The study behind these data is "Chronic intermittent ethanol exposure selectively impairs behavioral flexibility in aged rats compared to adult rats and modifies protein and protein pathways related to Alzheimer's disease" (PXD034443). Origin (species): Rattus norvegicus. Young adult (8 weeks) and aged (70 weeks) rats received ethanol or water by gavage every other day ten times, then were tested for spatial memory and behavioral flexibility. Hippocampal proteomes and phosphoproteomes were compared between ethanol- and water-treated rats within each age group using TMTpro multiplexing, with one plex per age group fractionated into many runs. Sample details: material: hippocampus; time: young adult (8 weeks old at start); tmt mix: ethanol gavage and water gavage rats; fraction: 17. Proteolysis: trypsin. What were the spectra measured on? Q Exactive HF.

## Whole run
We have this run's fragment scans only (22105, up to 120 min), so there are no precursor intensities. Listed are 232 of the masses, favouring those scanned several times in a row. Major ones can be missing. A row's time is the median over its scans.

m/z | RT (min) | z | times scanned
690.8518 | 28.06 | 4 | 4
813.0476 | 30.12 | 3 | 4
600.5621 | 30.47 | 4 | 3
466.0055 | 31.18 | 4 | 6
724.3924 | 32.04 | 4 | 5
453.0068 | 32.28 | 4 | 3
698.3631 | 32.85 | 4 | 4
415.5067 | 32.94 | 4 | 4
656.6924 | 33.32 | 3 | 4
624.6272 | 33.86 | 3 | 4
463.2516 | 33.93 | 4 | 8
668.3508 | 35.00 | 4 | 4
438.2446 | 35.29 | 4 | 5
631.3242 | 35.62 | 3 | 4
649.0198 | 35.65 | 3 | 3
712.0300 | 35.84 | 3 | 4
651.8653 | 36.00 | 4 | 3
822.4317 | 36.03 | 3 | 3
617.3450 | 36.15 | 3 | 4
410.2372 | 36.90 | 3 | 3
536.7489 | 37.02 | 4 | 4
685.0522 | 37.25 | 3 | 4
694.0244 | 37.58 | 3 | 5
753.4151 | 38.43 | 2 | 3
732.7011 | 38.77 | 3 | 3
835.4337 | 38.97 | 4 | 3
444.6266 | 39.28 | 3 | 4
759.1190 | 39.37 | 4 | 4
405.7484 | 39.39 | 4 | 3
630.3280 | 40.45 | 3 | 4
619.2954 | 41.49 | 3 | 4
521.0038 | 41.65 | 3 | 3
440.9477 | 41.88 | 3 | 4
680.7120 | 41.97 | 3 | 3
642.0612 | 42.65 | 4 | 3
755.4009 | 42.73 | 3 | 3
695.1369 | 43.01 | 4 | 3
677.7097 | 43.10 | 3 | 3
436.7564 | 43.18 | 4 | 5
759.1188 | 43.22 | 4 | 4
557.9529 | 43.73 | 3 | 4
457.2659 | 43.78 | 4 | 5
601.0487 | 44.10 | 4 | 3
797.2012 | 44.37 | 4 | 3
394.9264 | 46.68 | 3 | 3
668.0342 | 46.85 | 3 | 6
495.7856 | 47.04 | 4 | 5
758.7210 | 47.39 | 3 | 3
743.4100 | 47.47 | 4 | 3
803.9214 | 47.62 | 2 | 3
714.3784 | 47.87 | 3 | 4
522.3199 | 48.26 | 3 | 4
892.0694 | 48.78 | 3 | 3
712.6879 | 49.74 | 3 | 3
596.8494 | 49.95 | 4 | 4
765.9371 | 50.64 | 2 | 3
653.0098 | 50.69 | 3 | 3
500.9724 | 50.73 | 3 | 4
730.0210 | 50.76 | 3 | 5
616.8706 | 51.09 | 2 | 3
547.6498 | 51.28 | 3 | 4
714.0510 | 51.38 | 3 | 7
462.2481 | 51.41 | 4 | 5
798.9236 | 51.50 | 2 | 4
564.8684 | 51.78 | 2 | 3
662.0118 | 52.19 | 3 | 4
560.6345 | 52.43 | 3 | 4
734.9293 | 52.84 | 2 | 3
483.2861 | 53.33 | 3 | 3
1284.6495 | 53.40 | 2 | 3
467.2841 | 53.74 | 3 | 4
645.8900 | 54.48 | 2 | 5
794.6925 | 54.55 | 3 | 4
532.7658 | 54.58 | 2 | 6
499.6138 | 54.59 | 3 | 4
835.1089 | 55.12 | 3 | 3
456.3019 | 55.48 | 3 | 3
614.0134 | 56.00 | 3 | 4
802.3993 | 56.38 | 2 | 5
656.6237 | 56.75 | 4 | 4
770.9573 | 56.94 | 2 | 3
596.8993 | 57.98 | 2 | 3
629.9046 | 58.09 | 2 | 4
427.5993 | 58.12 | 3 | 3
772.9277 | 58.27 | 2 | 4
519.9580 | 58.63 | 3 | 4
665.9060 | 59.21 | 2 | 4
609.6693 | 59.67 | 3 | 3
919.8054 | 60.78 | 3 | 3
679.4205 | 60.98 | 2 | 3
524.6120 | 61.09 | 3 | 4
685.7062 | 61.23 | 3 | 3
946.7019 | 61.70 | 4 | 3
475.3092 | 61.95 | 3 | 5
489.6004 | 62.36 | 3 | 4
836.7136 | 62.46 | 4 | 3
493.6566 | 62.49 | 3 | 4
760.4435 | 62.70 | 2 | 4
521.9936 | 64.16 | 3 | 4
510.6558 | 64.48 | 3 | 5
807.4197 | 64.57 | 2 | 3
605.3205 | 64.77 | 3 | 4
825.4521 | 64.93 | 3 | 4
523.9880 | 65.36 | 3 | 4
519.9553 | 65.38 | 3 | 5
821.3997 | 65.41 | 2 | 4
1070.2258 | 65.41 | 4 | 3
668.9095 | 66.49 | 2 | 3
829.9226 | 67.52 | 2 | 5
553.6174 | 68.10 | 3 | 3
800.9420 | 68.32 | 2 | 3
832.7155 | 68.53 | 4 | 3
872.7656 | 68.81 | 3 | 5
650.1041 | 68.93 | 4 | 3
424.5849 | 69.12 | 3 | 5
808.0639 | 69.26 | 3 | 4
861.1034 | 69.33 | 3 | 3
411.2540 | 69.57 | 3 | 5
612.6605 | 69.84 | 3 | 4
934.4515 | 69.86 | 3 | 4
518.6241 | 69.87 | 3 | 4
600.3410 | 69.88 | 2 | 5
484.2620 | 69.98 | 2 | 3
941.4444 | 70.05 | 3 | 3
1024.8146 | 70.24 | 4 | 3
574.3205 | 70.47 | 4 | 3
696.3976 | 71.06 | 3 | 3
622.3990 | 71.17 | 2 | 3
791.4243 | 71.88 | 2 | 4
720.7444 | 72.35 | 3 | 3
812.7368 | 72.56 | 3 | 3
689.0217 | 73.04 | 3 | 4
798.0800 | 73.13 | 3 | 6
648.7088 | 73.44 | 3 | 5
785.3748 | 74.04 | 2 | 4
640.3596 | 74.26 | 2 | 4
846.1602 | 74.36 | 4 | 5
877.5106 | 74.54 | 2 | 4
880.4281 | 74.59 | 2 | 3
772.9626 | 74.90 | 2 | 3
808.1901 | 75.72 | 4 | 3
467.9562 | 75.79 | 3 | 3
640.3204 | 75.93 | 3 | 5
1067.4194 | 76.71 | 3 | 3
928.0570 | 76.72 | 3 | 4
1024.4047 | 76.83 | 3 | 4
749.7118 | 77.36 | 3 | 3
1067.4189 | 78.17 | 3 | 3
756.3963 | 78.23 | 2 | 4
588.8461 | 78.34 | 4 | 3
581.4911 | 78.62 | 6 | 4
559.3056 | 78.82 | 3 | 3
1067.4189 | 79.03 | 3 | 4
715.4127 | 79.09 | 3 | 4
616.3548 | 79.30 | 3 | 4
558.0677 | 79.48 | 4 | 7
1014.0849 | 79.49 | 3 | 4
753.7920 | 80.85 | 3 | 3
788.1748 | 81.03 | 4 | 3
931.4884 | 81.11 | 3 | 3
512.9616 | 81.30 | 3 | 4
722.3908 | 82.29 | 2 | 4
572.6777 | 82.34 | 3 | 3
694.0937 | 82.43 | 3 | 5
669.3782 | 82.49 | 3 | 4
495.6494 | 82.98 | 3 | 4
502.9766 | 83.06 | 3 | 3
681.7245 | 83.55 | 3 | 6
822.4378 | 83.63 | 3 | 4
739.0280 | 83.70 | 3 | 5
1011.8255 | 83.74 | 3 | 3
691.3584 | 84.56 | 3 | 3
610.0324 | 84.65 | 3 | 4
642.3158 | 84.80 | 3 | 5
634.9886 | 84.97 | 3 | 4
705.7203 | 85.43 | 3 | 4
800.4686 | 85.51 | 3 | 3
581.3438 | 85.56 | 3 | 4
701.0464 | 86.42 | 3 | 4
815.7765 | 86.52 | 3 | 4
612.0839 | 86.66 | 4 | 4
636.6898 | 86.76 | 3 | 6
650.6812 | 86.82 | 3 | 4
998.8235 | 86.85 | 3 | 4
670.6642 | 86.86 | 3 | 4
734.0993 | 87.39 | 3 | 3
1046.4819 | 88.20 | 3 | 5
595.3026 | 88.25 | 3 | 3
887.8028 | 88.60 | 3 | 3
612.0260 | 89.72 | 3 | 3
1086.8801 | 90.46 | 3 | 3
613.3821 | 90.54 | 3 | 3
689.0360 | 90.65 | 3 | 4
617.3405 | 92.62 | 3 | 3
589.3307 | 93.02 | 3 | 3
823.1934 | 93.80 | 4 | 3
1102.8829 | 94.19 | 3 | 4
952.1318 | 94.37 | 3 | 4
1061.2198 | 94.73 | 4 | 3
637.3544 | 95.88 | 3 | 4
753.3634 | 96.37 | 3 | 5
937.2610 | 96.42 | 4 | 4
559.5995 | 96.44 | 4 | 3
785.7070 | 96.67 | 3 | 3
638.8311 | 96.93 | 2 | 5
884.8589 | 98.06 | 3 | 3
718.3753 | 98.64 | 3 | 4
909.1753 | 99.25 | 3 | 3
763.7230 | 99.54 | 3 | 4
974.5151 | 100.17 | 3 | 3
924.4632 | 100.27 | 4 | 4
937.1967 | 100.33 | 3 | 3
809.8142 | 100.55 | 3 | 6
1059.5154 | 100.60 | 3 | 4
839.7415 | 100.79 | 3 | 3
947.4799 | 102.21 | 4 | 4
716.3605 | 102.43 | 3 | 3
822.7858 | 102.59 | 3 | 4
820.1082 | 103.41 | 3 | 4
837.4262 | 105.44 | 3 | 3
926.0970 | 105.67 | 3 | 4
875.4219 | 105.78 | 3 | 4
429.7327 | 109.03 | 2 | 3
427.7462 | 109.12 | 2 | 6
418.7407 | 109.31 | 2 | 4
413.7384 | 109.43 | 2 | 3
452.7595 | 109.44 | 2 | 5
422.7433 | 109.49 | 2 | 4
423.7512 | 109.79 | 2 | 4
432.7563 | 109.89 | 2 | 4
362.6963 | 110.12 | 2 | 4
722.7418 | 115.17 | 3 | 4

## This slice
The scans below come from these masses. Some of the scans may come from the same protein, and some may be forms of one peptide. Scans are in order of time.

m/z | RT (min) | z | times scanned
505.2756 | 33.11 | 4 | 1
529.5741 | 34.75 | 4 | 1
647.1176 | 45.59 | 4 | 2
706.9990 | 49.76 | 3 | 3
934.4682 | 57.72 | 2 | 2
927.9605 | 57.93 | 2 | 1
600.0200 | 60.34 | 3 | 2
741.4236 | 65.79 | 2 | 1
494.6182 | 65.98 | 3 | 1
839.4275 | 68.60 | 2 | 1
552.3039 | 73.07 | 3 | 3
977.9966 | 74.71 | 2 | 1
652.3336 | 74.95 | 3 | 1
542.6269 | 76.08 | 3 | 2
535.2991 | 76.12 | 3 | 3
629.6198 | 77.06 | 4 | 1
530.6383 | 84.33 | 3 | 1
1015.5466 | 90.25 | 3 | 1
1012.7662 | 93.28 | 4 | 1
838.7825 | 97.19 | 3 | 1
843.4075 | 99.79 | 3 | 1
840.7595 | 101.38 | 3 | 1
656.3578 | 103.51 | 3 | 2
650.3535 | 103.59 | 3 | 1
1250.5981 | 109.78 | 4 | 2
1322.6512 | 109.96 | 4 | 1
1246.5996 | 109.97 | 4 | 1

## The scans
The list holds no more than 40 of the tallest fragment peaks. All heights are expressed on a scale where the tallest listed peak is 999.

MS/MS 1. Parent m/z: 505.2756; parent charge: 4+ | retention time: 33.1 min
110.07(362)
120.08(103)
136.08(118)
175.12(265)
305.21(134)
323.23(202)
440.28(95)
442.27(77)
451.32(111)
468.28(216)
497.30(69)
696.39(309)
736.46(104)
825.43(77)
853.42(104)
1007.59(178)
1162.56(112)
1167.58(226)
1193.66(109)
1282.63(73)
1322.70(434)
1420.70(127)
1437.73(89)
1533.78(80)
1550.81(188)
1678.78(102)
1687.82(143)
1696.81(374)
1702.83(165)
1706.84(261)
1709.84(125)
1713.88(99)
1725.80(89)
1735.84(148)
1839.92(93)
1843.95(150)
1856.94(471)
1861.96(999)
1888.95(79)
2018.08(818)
Ions assigned: 136.08 immonium Y, 175.12 y1, 305.21 whole tag, 440.28 a1, 468.28 b1, 696.39 b3, 736.46 y3, 825.43 b4, 1007.59 y5, 1193.66 y7, 1282.63 b8, 1322.70 y8, 1420.70 y9-17, 1437.73 y9, 1533.78 y10-17, 1550.81 y10, 2018.08 precursor
Possible identities:
1) [TMTpro]-YLDEADRDK[TMTpro]ER 99%

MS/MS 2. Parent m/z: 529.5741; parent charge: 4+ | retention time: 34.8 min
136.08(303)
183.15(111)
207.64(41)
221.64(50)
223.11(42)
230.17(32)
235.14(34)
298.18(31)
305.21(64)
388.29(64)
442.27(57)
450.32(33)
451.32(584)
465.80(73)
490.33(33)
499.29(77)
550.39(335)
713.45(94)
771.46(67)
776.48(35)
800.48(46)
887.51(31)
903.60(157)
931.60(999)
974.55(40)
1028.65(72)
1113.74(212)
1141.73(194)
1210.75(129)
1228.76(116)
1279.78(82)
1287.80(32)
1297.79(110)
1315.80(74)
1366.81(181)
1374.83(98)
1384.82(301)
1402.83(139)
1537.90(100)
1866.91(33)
Ions assigned: 136.08 immonium Y, 221.64 b1(2+), 298.18 int PIS, 305.21 whole tag, 442.27 b1, 451.32 y1, 490.33 int GK[TMTpro], 499.29 b2, 550.39 y2, 713.45 y3, 800.48 y4, 887.51 y5, 903.60 a3, 931.60 b3, 974.55 y6, 1028.65 b4, 1113.74 a5, 1141.73 b5, 1210.75 b6-18, 1228.76 b6, 1287.80 a7, 1297.79 b7-18, 1315.80 b7, 1374.83 a8, 1384.82 b8-18, 1402.83 b8
Possible identities:
1) [TMTpro]-HGK[TMTpro]PISSSYVK[TMTpro] 99%

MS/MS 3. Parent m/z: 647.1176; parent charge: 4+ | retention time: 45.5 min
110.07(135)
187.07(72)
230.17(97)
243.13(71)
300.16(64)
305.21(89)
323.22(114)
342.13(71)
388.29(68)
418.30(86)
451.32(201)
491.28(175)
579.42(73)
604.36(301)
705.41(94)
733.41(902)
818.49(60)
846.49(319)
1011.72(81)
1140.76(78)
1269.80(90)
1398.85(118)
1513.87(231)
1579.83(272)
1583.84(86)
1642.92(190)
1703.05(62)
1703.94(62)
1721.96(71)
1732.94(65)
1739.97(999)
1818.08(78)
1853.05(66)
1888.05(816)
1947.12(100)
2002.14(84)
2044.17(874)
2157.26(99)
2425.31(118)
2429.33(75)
Ions assigned: 187.07 b2, 300.16 b3, 305.21 whole tag, 342.13 int PED, 451.32 y1, 1703.05 y6, 1818.08 y7, 1947.12 y8, 2044.17 y9, 2157.26 y10
Possible identities:
1) EGLELPEDEEEK[TMTpro]K[TMTpro]K[TMTpro] 99%

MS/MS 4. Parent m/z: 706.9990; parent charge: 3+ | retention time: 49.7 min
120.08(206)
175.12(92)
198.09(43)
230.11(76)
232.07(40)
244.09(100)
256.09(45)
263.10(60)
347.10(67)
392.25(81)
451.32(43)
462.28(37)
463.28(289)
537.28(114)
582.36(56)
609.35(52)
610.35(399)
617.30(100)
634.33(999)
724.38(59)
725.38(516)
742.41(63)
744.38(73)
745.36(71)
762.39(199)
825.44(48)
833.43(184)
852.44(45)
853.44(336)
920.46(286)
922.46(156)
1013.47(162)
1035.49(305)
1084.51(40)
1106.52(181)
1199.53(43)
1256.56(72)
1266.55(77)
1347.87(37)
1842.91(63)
Ions assigned: 120.08 immonium F, 175.12 y1, 232.07 int C[Carbamidomethyl]A, 244.09 int DQ, 263.10 int FD, 347.10 int C[Carbamidomethyl]AD, 392.25 b1, 463.28 b2, 537.28 y5, 582.36 a3, 610.35 b3, 617.30 y6-17, 634.33 y6, 725.38 b4, 744.38 y7-18, 745.36 y7-17, 762.39 y7, 825.44 a5, 833.43 y8, 853.44 b5, 920.46 y9, 1013.47 b6, 1035.49 y10, 1084.51 b7, 1106.52 y11, 1199.53 b8, 1266.55 y12
Possible identities:
1) [TMTpro]-SAFDQC[Carbamidomethyl]ADSAQPGGTFR 99%

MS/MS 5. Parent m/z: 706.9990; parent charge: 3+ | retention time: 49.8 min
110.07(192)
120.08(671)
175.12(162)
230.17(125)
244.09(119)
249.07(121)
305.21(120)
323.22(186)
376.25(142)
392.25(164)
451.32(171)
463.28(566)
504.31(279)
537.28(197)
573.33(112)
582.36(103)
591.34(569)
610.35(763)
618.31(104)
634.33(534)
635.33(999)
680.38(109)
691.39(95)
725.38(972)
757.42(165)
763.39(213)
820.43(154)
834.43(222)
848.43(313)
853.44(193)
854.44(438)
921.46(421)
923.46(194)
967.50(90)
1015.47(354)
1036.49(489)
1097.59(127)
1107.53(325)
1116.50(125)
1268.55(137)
Same precursor as scan 4 and at about the same time. Shared peaks include that scan's b1, b2, b3, b4, b5, y1, y5 and y6.
Ions assigned: 120.08 immonium F, 175.12 y1, 305.21 whole tag, 392.25 b1, 463.28 b2, 537.28 y5, 582.36 a3, 610.35 b3, 634.33 y6, 725.38 b4, 853.44 b5, 1268.55 b9-18
Possible identities:
1) [TMTpro]-SAFDQC[Carbamidomethyl]ADSAQPGGTFR 99%

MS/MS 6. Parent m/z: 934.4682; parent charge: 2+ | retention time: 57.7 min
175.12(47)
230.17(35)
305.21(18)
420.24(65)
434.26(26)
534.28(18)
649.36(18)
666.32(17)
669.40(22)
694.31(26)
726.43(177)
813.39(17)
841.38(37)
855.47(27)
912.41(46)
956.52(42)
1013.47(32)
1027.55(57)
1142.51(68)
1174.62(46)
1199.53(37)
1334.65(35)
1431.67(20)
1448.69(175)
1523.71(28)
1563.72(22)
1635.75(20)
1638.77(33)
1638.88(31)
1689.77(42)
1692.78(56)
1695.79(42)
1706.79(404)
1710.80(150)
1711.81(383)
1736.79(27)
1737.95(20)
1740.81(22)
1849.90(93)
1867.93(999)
Ions assigned: 175.12 y1, 305.21 whole tag, 420.24 b1, 534.28 b2, 666.32 a3, 669.40 y6, 694.31 b3, 726.43 y7, 813.39 a4, 841.38 b4, 855.47 y8, 912.41 b5, 956.52 y9, 1013.47 b6, 1027.55 y10, 1142.51 b7, 1174.62 y11, 1199.53 b8, 1334.65 y12, 1431.67 y13-17, 1448.69 y13, 1523.71 b11, 1867.93 precursor
Possible identities:
1) [TMTpro]-DNC[Carbamidomethyl]FATEGPNLVAR 99%

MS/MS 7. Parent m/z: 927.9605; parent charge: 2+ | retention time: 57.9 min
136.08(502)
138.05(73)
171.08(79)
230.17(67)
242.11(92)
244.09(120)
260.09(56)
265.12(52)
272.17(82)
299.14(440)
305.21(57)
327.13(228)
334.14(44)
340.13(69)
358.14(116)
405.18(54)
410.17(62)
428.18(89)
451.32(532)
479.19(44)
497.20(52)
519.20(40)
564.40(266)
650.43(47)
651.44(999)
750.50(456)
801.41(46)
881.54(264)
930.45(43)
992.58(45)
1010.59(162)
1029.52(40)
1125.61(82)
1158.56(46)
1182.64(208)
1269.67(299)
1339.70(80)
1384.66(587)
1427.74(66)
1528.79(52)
Ions assigned: 136.08 immonium Y, 260.09 int SGD, 265.12 int YT, 299.14 a2, 305.21 whole tag, 327.13 b2, 410.17 b3-18, 428.18 b3, 451.32 y1, 497.20 b4-18, 564.40 y2, 651.44 y3, 750.50 y4, 881.54 y5, 992.58 y6-18, 1010.59 y6, 1125.61 y7, 1182.64 y8, 1269.67 y9, 1427.74 y11, 1528.79 y12
Possible identities:
1) YYTSASGDEMVSLK[TMTpro] 99%

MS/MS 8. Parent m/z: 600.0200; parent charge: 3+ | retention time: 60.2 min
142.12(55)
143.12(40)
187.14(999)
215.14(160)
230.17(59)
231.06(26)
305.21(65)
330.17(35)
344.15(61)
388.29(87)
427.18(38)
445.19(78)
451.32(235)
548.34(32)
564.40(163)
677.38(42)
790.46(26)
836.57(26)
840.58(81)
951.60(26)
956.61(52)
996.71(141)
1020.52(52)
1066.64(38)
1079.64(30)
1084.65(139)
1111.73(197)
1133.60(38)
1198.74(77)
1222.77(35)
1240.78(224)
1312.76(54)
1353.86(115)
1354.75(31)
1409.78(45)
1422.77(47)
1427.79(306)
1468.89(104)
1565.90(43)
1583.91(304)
Ions assigned: 187.14 a2, 215.14 b2, 231.06 int DD, 305.21 whole tag, 330.17 b3, 344.15 int IDD, 427.18 b4-18, 445.19 b4, 451.32 y1, 548.34 int DK[TMTpro], 564.40 y2, 677.38 int EDK[TMTpro], 790.46 int LEDK[TMTpro], 996.71 y3, 1111.73 y4, 1222.77 y5-18, 1240.78 y5, 1353.86 y6, 1468.89 y7, 1565.90 y8-18, 1583.91 y8
Possible identities:
1) TIDDLEDK[TMTpro]LK[TMTpro] 99%

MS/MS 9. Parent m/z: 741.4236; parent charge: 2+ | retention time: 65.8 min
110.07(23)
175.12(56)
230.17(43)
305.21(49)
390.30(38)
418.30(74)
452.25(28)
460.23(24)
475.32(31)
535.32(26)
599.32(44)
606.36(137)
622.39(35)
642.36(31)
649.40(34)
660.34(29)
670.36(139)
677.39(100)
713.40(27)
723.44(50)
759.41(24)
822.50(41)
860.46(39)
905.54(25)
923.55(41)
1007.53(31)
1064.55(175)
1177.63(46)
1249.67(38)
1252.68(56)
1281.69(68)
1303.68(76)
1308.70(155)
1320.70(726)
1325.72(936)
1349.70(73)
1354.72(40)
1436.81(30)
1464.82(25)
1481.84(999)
Ions assigned: 175.12 y1, 305.21 whole tag, 390.30 a1, 418.30 b1, 460.23 y4, 475.32 b2, 622.39 b3, 660.34 y6, 723.44 b4, 759.41 y7, 822.50 b5, 860.46 y8, 905.54 b6-18, 923.55 b6, 1007.53 y9, 1064.55 y10, 1481.84 precursor
Possible identities:
1) [TMTpro]-LGFTVTVGNNR 99%

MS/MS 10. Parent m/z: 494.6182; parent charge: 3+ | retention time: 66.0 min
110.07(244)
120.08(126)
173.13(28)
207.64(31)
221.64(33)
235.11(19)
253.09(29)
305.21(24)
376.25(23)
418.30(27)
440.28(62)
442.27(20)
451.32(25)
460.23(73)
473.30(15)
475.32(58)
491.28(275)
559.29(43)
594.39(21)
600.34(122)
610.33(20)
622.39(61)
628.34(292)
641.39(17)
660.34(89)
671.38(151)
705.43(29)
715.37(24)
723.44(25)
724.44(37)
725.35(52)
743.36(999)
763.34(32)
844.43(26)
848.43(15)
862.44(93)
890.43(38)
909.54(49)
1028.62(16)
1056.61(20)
The same neutral mass as scan 9, in a different charge state and at about the same time. Recurring here: scan 9's b1, b2, b3, b4, y4 and y6.
Ions assigned: 120.08 immonium F, 305.21 whole tag, 418.30 b1, 460.23 y4, 475.32 b2, 559.29 y5, 594.39 a3, 622.39 b3, 660.34 y6, 705.43 b4-18, 723.44 b4
Possible identities:
1) [TMTpro]-LGFTVTVGNNR 99%

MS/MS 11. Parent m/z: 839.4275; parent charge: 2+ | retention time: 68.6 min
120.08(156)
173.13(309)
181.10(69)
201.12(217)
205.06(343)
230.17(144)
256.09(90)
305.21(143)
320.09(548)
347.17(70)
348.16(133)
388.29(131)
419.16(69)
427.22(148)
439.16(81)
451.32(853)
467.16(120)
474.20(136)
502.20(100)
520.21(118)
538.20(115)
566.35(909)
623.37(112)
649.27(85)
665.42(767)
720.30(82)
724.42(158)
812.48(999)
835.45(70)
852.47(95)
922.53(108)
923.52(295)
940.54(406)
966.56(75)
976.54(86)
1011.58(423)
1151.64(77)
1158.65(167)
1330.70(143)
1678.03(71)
Ions assigned: 120.08 immonium F, 173.13 a2, 201.12 b2, 205.06 int M[Oxidation]G, 305.21 whole tag, 320.09 int M[Oxidation]GD, 347.17 int FAQ, 348.16 b3, 419.16 int VM[Oxidation]GD, 451.32 y1, 467.16 int M[Oxidation]GDF, 502.20 b5-18, 520.21 b5, 566.35 y2, 649.27 b6-18, 665.42 y3, 720.30 b7-18, 812.48 y4, 922.53 y5-18, 923.52 y5-17, 940.54 y5, 1011.58 y6, 1158.65 y7, 1330.70 y9
Possible identities:
1) TVM[Oxidation]GDFAQFVDK[TMTpro] 99%

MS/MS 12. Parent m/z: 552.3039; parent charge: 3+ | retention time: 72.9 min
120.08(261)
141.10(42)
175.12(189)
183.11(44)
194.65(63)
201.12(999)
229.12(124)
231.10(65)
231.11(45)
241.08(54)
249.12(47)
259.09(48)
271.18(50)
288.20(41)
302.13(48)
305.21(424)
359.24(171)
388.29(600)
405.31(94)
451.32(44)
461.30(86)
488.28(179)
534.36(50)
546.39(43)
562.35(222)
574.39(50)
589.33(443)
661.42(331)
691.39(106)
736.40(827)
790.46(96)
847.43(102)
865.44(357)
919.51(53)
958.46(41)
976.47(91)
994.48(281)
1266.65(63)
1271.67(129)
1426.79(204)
Ions assigned: 120.08 immonium F, 175.12 y1, 201.12 a2, 229.12 b2, 231.10 int TE, 231.11 int FT-18, 241.08 int EE-18, 249.12 int FT, 259.09 int EE, 271.18 y2-17, 288.20 y2, 302.13 int TEA, 305.21 whole tag, 359.24 y3, 488.28 y4, 534.36 int K[TMTpro]E-28, 546.39 int LK[TMTpro], 562.35 int K[TMTpro]E, 589.33 y5, 661.42 b3, 691.39 int K[TMTpro]EE, 736.40 y6, 790.46 b4, 847.43 y7-18, 865.44 y7, 919.51 b5, 976.47 y8-18, 994.48 y8, 1426.79 y9
Possible identities:
1) DLK[TMTpro]EEFTEALR 99%

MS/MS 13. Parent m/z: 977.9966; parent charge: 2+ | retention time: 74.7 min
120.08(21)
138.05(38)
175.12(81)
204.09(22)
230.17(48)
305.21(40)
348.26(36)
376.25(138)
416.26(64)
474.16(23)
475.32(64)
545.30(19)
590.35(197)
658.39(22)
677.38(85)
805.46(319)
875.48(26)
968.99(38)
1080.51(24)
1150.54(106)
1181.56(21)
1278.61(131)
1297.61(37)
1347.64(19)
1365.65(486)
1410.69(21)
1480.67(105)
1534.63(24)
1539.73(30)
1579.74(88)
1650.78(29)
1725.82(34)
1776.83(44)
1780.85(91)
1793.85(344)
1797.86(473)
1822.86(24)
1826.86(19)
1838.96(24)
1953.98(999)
Ions assigned: 120.08 immonium F, 175.12 y1, 305.21 whole tag, 348.26 a1, 376.25 b1, 416.26 y3, 474.16 int PTC[Carbamidomethyl]D, 475.32 b2, 545.30 y4, 590.35 b3, 658.39 y5, 677.38 b4, 805.46 y6, 875.48 b6, 968.99 precursor-18(2+), 1080.51 y8, 1150.54 b8, 1181.56 y9, 1278.61 y10, 1297.61 b9, 1347.64 y11-18, 1365.65 y11, 1410.69 b10, 1480.67 y12, 1539.73 b11, 1579.74 y13
Possible identities:
1) [TMTpro]-AVDSPTC[Carbamidomethyl]DFLELQR 99%

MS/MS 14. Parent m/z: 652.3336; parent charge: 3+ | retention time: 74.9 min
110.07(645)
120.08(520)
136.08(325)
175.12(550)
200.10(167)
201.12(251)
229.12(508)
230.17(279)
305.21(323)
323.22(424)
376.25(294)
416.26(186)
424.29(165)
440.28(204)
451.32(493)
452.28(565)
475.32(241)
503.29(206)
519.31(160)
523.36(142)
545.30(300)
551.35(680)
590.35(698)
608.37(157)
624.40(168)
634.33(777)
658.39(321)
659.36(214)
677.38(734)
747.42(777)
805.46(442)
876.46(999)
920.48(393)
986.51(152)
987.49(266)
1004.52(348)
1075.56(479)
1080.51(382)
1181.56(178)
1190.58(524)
Same neutral mass as scan 13, in a different charge state and at about the same time. Recurring here: that scan's b4, y1, y3, y4, y5, y6, y8 and y9.
Ions assigned: 120.08 immonium F, 175.12 y1, 305.21 whole tag, 376.25 b1, 416.26 y3, 475.32 b2, 545.30 y4, 590.35 b3, 658.39 y5, 659.36 b4-18, 677.38 b4, 805.46 y6, 920.48 y7, 1080.51 y8, 1181.56 y9
Possible identities:
1) [TMTpro]-AVDSPTC[Carbamidomethyl]DFLELQR 99%

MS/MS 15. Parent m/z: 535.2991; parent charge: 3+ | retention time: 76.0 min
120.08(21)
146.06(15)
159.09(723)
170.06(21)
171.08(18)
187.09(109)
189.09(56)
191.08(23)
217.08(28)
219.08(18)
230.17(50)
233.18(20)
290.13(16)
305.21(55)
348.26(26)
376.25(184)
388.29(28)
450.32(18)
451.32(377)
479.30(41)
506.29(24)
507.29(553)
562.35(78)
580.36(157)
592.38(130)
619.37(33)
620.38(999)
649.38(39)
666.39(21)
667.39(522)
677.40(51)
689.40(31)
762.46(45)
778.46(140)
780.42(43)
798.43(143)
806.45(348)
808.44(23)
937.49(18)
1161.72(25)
Ions assigned: 159.09 immonium W, 189.09 int SE-28, 191.08 int MS-28, 217.08 int SE, 219.08 int MS, 305.21 whole tag, 348.26 a1, 376.25 b1, 451.32 y1, 479.30 a2, 507.29 b2, 562.35 y2-18, 580.36 y2, 592.38 a3, 620.38 b3, 649.38 y3-18, 667.39 y3, 778.46 a4, 780.42 y4-18, 798.43 y4, 806.45 b4, 937.49 b5
Possible identities:
1) [TMTpro]-AMLWMSEK[TMTpro] 99%

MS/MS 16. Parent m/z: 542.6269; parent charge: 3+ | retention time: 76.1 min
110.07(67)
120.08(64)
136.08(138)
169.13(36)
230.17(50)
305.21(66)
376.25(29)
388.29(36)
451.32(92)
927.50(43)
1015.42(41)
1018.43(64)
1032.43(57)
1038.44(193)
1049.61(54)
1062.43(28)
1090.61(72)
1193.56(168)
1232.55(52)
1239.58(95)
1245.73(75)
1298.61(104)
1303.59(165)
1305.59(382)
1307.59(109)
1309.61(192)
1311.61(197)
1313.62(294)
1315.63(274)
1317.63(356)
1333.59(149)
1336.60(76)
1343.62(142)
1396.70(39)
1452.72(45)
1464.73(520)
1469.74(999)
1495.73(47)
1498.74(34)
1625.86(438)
Ions assigned: -
Possible identities: unknown

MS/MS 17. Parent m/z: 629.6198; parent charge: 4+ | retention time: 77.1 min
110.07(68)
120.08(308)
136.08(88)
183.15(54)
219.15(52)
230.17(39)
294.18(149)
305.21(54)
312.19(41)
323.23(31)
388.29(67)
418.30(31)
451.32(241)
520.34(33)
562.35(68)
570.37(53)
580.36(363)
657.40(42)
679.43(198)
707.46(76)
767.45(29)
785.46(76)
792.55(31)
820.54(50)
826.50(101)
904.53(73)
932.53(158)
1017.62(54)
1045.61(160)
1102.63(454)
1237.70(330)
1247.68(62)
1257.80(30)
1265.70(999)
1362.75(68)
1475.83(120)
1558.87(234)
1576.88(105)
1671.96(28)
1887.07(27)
Ions assigned: 110.07 immonium H, 120.08 immonium F, 136.08 immonium Y, 294.18 int PIT-18, 305.21 whole tag, 312.19 int PIT, 451.32 y1, 562.35 y2-18, 570.37 b2, 580.36 y2, 657.40 b3, 679.43 y3, 767.45 b4-18, 785.46 b4, 826.50 y4, 904.53 a5, 932.53 b5, 1017.62 a6, 1045.61 b6, 1102.63 b7, 1237.70 a8, 1247.68 b8-18, 1265.70 b8, 1362.75 b9, 1475.83 b10, 1558.87 b11-18, 1576.88 b11, 1671.96 b12-18
Possible identities:
1) K[TMTpro]HSQFIGYPITLFVEK[TMTpro] 99%

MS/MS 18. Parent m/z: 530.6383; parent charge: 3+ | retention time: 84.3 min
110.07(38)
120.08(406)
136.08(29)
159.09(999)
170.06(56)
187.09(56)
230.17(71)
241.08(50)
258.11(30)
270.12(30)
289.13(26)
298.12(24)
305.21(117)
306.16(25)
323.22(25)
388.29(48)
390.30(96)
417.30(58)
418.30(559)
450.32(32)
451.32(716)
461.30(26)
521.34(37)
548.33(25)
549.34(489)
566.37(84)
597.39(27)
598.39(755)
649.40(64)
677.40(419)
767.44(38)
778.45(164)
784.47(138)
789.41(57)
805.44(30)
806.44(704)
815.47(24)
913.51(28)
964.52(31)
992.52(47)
Ions assigned: 120.08 immonium F, 159.09 immonium W, 258.11 int QE, 305.21 whole tag, 390.30 a1, 418.30 b1, 451.32 y1, 521.34 a2, 549.34 b2, 598.39 y2, 649.40 a3, 677.40 b3, 767.44 y3-17, 778.45 a4, 784.47 y3, 789.41 b4-17, 806.44 b4, 913.51 y4, 964.52 a5, 992.52 b5
Possible identities:
1) [TMTpro]-LMQEWFK[TMTpro] 99%

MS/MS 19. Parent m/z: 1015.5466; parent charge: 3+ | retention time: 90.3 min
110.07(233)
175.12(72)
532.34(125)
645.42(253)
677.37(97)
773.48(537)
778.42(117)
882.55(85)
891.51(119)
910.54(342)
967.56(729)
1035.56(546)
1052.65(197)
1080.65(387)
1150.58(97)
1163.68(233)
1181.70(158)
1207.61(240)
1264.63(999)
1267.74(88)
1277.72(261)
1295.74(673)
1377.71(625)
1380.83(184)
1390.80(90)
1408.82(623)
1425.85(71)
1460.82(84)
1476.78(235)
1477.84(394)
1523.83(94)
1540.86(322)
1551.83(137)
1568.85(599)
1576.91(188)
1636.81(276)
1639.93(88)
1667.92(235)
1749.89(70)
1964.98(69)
Ions assigned: 110.07 immonium H, 175.12 y1, 532.34 b2, 645.42 b3, 677.37 y6, 773.48 b4, 778.42 y7, 882.55 a5, 891.51 y8, 910.54 b5, 967.56 b6, 1035.56 y10, 1052.65 a7, 1080.65 b7, 1150.58 y11, 1163.68 b8-18, 1181.70 b8, 1207.61 y12, 1264.63 y13, 1267.74 a9, 1277.72 b9-18, 1295.74 b9, 1377.71 y14, 1380.83 a10, 1390.80 b10-18, 1408.82 b10, 1476.78 y15, 1540.86 a11, 1551.83 b11-17, 1568.85 b11, 1636.81 y16, 1639.93 a12, 1667.92 b12, 1749.89 y17, 1964.98 y19
Possible identities:
1) [TMTpro]-NLLQHGITNLC[Carbamidomethyl]VIGGDGSLTGANIFR 99%

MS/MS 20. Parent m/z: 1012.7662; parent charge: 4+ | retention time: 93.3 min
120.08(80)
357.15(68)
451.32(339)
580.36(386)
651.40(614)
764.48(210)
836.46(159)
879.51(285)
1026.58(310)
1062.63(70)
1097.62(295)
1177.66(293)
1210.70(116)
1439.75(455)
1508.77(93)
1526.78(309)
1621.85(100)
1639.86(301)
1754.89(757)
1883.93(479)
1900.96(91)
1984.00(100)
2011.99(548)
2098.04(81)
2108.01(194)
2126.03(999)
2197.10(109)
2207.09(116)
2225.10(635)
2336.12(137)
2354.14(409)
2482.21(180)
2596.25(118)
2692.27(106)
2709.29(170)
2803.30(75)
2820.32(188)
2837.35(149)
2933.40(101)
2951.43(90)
Ions assigned: 120.08 immonium F, 357.15 int QNN, 451.32 y1, 580.36 y2, 651.40 y3, 764.48 y4, 836.46 b4, 879.51 y5, 1026.58 y6, 1062.63 b6, 1097.62 y7, 1177.66 b7, 1210.70 y8, 1439.75 b9, 1508.77 b10-18, 1526.78 b10, 1621.85 b11-18, 1639.86 b11, 1754.89 b12, 1883.93 b13, 1984.00 a14, 2011.99 b14, 2098.04 a15, 2108.01 b15-18, 2126.03 b15, 2197.10 a16, 2207.09 b16-18, 2225.10 b16, 2336.12 b17-18, 2354.14 b17, 2482.21 b18, 2596.25 b19, 2692.27 b20-18, 2820.32 b21-18, 2933.40 b22-18, 2951.43 b22
Possible identities:
1) [TMTpro]-YRPDLIDFDSLDEQNVEQNNQLAFDIAEK[TMTpro] 99%

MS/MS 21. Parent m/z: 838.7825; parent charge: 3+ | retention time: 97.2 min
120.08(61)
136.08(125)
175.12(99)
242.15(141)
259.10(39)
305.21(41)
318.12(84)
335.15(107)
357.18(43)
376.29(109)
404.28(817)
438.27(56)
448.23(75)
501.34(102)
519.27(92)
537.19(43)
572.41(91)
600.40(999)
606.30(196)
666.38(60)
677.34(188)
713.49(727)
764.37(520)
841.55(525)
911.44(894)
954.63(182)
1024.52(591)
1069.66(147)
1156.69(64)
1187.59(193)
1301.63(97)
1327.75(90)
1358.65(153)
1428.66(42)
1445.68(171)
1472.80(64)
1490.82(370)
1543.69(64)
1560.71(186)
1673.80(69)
Ions assigned: 120.08 immonium F, 136.08 immonium Y, 175.12 y1, 242.15 int LQ, 259.10 int SGN, 305.21 whole tag, 318.12 y2-17, 335.15 y2, 357.18 int QLD, 376.29 a1, 404.28 b1, 438.27 int PVLQ, 448.23 y3, 501.34 b2, 519.27 y4, 572.41 a3, 600.40 b3, 606.30 y5, 666.38 int PVLQLD, 677.34 y6, 713.49 b4, 764.37 y7, 841.55 b5, 911.44 y8, 954.63 b6, 1024.52 y9, 1069.66 b7, 1156.69 b8, 1187.59 y10, 1301.63 y11, 1327.75 b10, 1358.65 y12, 1428.66 y13-17, 1445.68 y13, 1472.80 b11-18, 1490.82 b11, 1543.69 y14-17, 1560.71 y14, 1673.80 y15
Possible identities:
1) [TMTpro]-VPVLQLDSGNYLFSASAIC[Carbamidomethyl]R 99%

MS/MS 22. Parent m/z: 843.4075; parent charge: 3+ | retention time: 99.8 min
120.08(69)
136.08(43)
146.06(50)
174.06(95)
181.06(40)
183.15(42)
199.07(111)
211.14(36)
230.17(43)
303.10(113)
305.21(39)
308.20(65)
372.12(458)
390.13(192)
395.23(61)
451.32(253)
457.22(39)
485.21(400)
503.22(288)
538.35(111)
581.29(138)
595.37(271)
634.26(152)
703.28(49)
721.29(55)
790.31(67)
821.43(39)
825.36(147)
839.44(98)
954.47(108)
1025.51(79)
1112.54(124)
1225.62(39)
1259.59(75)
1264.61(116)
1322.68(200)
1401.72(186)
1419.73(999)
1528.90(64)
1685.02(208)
Ions assigned: 146.06 a1, 174.06 b1, 183.15 int LP-28, 211.14 int LP, 303.10 b2, 305.21 whole tag, 308.20 int LPP, 372.12 b3-18, 390.13 b3, 395.23 int PPLS, 451.32 y1, 485.21 b4-18, 503.22 b4, 538.35 y2, 581.29 int PPLSAD, 595.37 y3, 634.26 b5, 703.28 b6-18, 721.29 b6, 790.31 b7-18, 821.43 y5-18, 839.44 y5, 954.47 y6, 1025.51 y7, 1112.54 y8, 1225.62 y9, 1264.61 precursor(2+), 1322.68 y10, 1401.72 y11-18, 1419.73 y11
Possible identities:
1) [Acetyl]-MESLMSSSTLPPLSADEDGSK[TMTpro] 99%

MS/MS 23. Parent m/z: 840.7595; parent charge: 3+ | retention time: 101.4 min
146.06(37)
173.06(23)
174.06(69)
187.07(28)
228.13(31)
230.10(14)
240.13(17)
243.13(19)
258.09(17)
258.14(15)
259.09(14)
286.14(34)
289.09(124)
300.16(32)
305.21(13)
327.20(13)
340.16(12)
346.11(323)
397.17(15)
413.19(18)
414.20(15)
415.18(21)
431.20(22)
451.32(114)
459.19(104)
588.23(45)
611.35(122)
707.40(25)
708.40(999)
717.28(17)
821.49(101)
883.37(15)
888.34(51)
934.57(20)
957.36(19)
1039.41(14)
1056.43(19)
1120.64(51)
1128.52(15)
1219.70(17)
Ions assigned: 146.06 a1, 173.06 int DG, 174.06 b1, 187.07 int GE, 228.13 int VQ, 230.10 int PC[Carbamidomethyl]-28, 243.13 int LE, 258.09 int PC[Carbamidomethyl], 259.09 int EE, 286.14 int DGL, 289.09 b2, 300.16 int GLE, 305.21 whole tag, 327.20 int VVQ, 346.11 b3, 414.20 int QVGE, 415.18 int DGLE, 431.20 a4, 451.32 y1, 459.19 b4, 588.23 b5, 611.35 y2, 708.40 y3, 717.28 b6, 821.49 y4, 888.34 b8, 934.57 y5, 957.36 b9-18, 1056.43 b10-18, 1120.64 y7, 1219.70 y8
Possible identities:
1) [Acetyl]-MDGLEENGSVVQVGELLPC[Carbamidomethyl]K[TMTpro] 99%

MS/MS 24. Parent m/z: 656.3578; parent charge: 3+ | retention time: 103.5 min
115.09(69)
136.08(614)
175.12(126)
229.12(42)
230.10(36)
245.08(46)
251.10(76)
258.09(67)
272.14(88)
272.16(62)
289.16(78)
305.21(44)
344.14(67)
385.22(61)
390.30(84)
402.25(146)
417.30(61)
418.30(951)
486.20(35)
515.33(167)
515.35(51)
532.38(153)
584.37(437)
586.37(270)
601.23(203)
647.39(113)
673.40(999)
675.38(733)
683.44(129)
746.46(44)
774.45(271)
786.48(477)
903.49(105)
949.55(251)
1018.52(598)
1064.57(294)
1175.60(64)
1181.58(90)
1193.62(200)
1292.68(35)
Ions assigned: 136.08 immonium Y, 175.12 y1, 229.12 int VE, 230.10 int PC[Carbamidomethyl]-28, 245.08 int ED, 258.09 int PC[Carbamidomethyl], 272.14 y2-17, 272.16 int LSA, 289.16 y2, 305.21 whole tag, 344.14 int VED, 385.22 y3-17, 390.30 a1, 402.25 y3, 418.30 b1, 486.20 int PC[Carbamidomethyl]VE, 515.33 y4, 515.35 b2, 586.37 y5, 601.23 int PC[Carbamidomethyl]VED, 647.39 a3, 673.40 y6, 675.38 b3, 746.46 a4, 774.45 b4, 786.48 y7, 903.49 b5, 949.55 y8, 1018.52 b6, 1064.57 y9, 1175.60 y10-18, 1181.58 b7, 1193.62 y10, 1292.68 y11
Possible identities:
1) [TMTpro]-LPC[Carbamidomethyl]VEDYLSAILNR 99%

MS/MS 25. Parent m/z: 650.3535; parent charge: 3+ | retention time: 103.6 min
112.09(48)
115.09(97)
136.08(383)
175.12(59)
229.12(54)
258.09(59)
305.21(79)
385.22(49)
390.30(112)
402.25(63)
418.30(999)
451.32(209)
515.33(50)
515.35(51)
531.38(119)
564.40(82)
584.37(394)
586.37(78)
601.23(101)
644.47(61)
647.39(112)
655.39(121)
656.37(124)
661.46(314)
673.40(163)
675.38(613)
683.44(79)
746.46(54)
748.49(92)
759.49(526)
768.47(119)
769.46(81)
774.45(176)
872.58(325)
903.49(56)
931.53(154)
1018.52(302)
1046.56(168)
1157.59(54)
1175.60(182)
Against scan 24, the neutral mass is about 18.01 Da lighter. Shared peaks include that scan's b3, b4, b5, b6, y1, y3, y4 and y5. Shifted by that mass: that scan's y6 to 655.39, y7 to 768.47, y8 to 931.53, y9 to 1046.56, y10 to 1175.60.
Ions assigned: 112.09 immonium R-17, 136.08 immonium Y, 175.12 y1, 229.12 int VE, 258.09 int PC[Carbamidomethyl], 305.21 whole tag, 385.22 y3-17, 390.30 a1, 402.25 y3, 418.30 b1, 515.33 y4, 515.35 b2, 586.37 y5, 601.23 int PC[Carbamidomethyl]VED, 647.39 a3, 655.39 y6, 675.38 b3, 746.46 a4, 768.47 y7, 774.45 b4, 903.49 b5, 931.53 y8, 1018.52 b6, 1046.56 y9, 1157.59 y10-18, 1175.60 y10
Possible identities:
1) [TMTpro]-LPC[Carbamidomethyl]VEDYLS[Dehydrated]AILNR 65%
2) none of these 35%

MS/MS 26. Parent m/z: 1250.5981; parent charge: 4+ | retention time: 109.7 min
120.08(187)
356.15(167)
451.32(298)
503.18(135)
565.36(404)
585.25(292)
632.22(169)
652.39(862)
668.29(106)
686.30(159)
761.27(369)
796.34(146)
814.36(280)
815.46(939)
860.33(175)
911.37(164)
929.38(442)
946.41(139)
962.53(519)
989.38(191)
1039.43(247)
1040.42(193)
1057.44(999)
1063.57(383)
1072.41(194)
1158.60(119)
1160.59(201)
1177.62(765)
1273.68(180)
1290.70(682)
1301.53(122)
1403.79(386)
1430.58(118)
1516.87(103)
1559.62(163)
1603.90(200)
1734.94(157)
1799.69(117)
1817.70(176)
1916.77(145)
Ions assigned: 120.08 immonium F, 356.15 b3, 451.32 y1, 503.18 int PM[Oxidation]EE, 565.36 y2, 585.25 b5, 632.22 int PM[Oxidation]EEE, 652.39 y3, 668.29 b6-18, 686.30 b6, 761.27 int PM[Oxidation]EEEE, 796.34 b7-18, 814.36 b7, 815.46 y4, 911.37 b8-18, 929.38 b8, 962.53 y5, 1039.43 b9-18, 1040.42 b9-17, 1057.44 b9, 1063.57 y6, 1160.59 y7-17, 1177.62 y7, 1273.68 y8-17, 1290.70 y8, 1301.53 b11, 1403.79 y9, 1430.58 b12, 1516.87 y10, 1559.62 b13, 1603.90 y11, 1734.94 y12, 1799.69 b15-18, 1817.70 b15, 1916.77 b16
Possible identities:
1) PEETQTQDQPM[Oxidation]EEEEVETFAFQAEIAQLMSLIINTFYSNK[TMTpro] 80%
2) PEETQTQDQP[Oxidation]MEEEEVETFAFQAEIAQLMSLIINTFYSNK[TMTpro] 15%
Too few site-determining ions to place the modification firmly.

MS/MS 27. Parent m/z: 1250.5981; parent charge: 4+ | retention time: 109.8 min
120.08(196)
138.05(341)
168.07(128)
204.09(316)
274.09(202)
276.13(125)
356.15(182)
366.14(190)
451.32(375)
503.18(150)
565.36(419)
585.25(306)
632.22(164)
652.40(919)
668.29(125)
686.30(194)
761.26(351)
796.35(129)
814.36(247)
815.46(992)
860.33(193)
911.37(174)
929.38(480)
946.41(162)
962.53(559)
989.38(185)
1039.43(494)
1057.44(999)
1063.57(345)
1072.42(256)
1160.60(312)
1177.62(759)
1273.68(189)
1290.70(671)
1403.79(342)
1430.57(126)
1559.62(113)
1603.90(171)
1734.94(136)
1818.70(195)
Ions assigned: 120.08 immonium F, 276.13 int FQ, 356.15 b3, 451.32 y1, 503.18 int PM[Oxidation]EE, 565.36 y2, 585.25 b5, 632.22 int PM[Oxidation]EEE, 652.40 y3, 668.29 b6-18, 686.30 b6, 761.26 int PM[Oxidation]EEEE, 796.35 b7-18, 814.36 b7, 815.46 y4, 911.37 b8-18, 929.38 b8, 962.53 y5, 1039.43 b9-18, 1057.44 b9, 1063.57 y6, 1160.60 y7-17, 1177.62 y7, 1273.68 y8-17, 1290.70 y8, 1403.79 y9, 1430.57 b12, 1559.62 b13, 1603.90 y11, 1734.94 y12
Possible identities:
1) PEETQTQDQPM[Oxidation]EEEEVETFAFQAEIAQLMSLIINTFYSNK[TMTpro] 75%
2) PEETQTQDQP[Oxidation]MEEEEVETFAFQAEIAQLMSLIINTFYSNK[TMTpro] 10%
Too few site-determining ions to place the modification firmly.

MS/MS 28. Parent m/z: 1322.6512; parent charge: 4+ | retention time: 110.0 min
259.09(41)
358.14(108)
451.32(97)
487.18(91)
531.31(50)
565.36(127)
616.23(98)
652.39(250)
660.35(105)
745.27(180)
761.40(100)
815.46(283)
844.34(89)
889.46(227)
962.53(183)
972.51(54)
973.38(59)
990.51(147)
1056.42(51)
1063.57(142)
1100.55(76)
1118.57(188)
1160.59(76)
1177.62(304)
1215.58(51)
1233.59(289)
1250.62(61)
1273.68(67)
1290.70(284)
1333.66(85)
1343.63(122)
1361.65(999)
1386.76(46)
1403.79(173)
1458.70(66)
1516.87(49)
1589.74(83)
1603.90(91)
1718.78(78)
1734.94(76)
Ions assigned: 259.09 int EE, 358.14 int PME, 451.32 y1, 487.18 int PMEE, 531.31 b2, 565.36 y2, 616.23 int PMEEE, 652.39 y3, 660.35 b3, 745.27 int PMEEEE, 761.40 b4, 815.46 y4, 889.46 b5, 962.53 y5, 990.51 b6, 1063.57 y6, 1100.55 b7-18, 1118.57 b7, 1160.59 y7-17, 1177.62 y7, 1215.58 b8-18, 1233.59 b8, 1273.68 y8-17, 1290.70 y8, 1333.66 a9, 1343.63 b9-18, 1361.65 b9, 1386.76 y9-17, 1403.79 y9, 1458.70 b10, 1516.87 y10, 1589.74 b11, 1603.90 y11, 1718.78 b12, 1734.94 y12
Possible identities:
1) [TMTpro]-PEETQTQDQPMEEEEVETFAFQAEIAQLMSLIINTFYSNK[TMTpro] 98%

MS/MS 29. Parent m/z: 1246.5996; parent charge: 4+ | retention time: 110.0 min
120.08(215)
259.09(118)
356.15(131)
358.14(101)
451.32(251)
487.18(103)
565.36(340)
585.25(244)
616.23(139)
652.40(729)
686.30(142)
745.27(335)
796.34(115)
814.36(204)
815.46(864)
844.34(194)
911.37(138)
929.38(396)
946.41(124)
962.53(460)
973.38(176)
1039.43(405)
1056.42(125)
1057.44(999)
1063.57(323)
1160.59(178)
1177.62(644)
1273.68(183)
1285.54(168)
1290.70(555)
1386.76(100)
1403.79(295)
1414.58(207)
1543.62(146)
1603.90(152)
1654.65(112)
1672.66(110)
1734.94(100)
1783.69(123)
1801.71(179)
Against scan 28, the neutral mass is about 304.21 Da lighter. The peaks in common include scan 28's y4, y5, y6, y7, y8, y9, y11 and y12. Moved by the same mass: scan 28's b3 to 356.15, b5 to 585.25, b6 to 686.30, b7 to 814.36, b8 to 929.38.
Ions assigned: 120.08 immonium F, 259.09 int EE, 356.15 b3, 358.14 int PME, 451.32 y1, 487.18 int PMEE, 565.36 y2, 585.25 b5, 616.23 int PMEEE, 652.40 y3, 686.30 b6, 745.27 int PMEEEE, 796.34 b7-18, 814.36 b7, 815.46 y4, 911.37 b8-18, 929.38 b8, 962.53 y5, 1039.43 b9-18, 1057.44 b9, 1063.57 y6, 1160.59 y7-17, 1177.62 y7, 1273.68 y8-17, 1285.54 b11, 1290.70 y8, 1386.76 y9-17, 1403.79 y9, 1414.58 b12, 1543.62 b13, 1603.90 y11, 1654.65 b14-18, 1672.66 b14, 1734.94 y12, 1783.69 b15-18, 1801.71 b15
Possible identities:
1) PEETQTQDQPMEEEEVETFAFQAEIAQLMSLIINTFYSNK[TMTpro] 99%

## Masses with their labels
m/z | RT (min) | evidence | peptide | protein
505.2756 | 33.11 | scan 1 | [TMTpro]-YLDEADRDK[TMTpro]ER | Hmg20a
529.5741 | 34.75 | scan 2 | [TMTpro]-HGK[TMTpro]PISSSYVK[TMTpro] | Pfkl
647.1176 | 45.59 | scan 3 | EGLELPEDEEEK[TMTpro]K[TMTpro]K[TMTpro] | Hsp90aa1 (or a close relative)
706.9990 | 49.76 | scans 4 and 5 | [TMTpro]-SAFDQC[Carbamidomethyl]ADSAQPGGTFR | Ube3c
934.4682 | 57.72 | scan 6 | [TMTpro]-DNC[Carbamidomethyl]FATEGPNLVAR | Alb
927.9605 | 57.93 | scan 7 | YYTSASGDEMVSLK[TMTpro] | Hsp90aa1
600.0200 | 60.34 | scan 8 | TIDDLEDK[TMTpro]LK[TMTpro] | Tpm3
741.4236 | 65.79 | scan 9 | [TMTpro]-LGFTVTVGNNR | Tpp2
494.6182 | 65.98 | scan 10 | [TMTpro]-LGFTVTVGNNR | Tpp2
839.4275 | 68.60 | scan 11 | TVM[Oxidation]GDFAQFVDK[TMTpro] | Alb
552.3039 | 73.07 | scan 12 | DLK[TMTpro]EEFTEALR | Tpp2
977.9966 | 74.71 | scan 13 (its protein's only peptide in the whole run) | [TMTpro]-AVDSPTC[Carbamidomethyl]DFLELQR | Ccar2 (rests on one peptide)
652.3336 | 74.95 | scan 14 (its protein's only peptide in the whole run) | [TMTpro]-AVDSPTC[Carbamidomethyl]DFLELQR | Ccar2 (rests on one peptide)
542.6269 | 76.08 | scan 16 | unknown | -
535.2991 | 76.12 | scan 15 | [TMTpro]-AMLWMSEK[TMTpro] | Pfkl
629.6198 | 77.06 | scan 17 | K[TMTpro]HSQFIGYPITLFVEK[TMTpro] | Hsp90aa1
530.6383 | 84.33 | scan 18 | [TMTpro]-LMQEWFK[TMTpro] | Mical3
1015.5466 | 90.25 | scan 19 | [TMTpro]-NLLQHGITNLC[Carbamidomethyl]VIGGDGSLTGANIFR | Pfkl
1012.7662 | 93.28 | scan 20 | [TMTpro]-YRPDLIDFDSLDEQNVEQNNQLAFDIAEK[TMTpro] | Mical3
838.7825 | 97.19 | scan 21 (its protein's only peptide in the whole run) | [TMTpro]-VPVLQLDSGNYLFSASAIC[Carbamidomethyl]R | Mars1 (rests on one peptide)
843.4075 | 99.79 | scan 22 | [Acetyl]-MESLMSSSTLPPLSADEDGSK[TMTpro] | Hmg20a
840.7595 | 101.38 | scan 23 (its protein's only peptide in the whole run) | [Acetyl]-MDGLEENGSVVQVGELLPC[Carbamidomethyl]K[TMTpro] | Zc2hc1a (rests on one peptide)
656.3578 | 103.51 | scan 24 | [TMTpro]-LPC[Carbamidomethyl]VEDYLSAILNR | Alb
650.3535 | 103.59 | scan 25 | [TMTpro]-LPC[Carbamidomethyl]VEDYLS[Dehydrated]AILNR (uncertain) | Alb, if the peptide is right
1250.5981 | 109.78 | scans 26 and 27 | PEETQTQDQPM[Oxidation]EEEEVETFAFQAEIAQLMSLIINTFYSNK[TMTpro] (site uncertain) | Hsp90aa1
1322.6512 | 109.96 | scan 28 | [TMTpro]-PEETQTQDQPMEEEEVETFAFQAEIAQLMSLIINTFYSNK[TMTpro] | Hsp90aa1
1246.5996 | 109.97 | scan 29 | PEETQTQDQPMEEEEVETFAFQAEIAQLMSLIINTFYSNK[TMTpro] | Hsp90aa1

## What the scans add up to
- Scans 1 and 22: 2 peptides of High mobility group protein 20A (Hmg20a, A0A8I6ATE6). These scans cover residues 4-24 and 155-165 of its 350 residues.
- Scans 2, 15 and 19: 3 peptides of ATP-dependent 6-phosphofructokinase, liver type (Pfkl, P30835). These scans cover residues 104-129, 270-280 and 682-689 of its 780 residues.
- Scans 3, 7, 17, 26, 27, 28 and 29: 4 peptides of Heat shock protein HSP 90-alpha (Hsp90aa1, P82995). These scans cover residues 2-41, 209-224, 466-479 and 548-561 of its 733 residues. 1 of the peptides could also come from a close relative.
- Scans 6, 11 and 24: 3 peptides of Albumin (Alb, P02770). These scans cover residues 470-483, 570-581 and 589-602 of its 608 residues. Scan 25 may belong here too.
- Scans 9, 10 and 12: 2 peptides of Tripeptidyl-peptidase 2 (Tpp2, Q64560). These scans cover residues 521-531 and 1016-1026 of its 1249 residues.
- Scans 18 and 20: 2 peptides of F-actin monooxygenase (Mical3, A0A8I6A4K7). These scans cover residues 560-588 and 2091-2097 of its 2200 residues.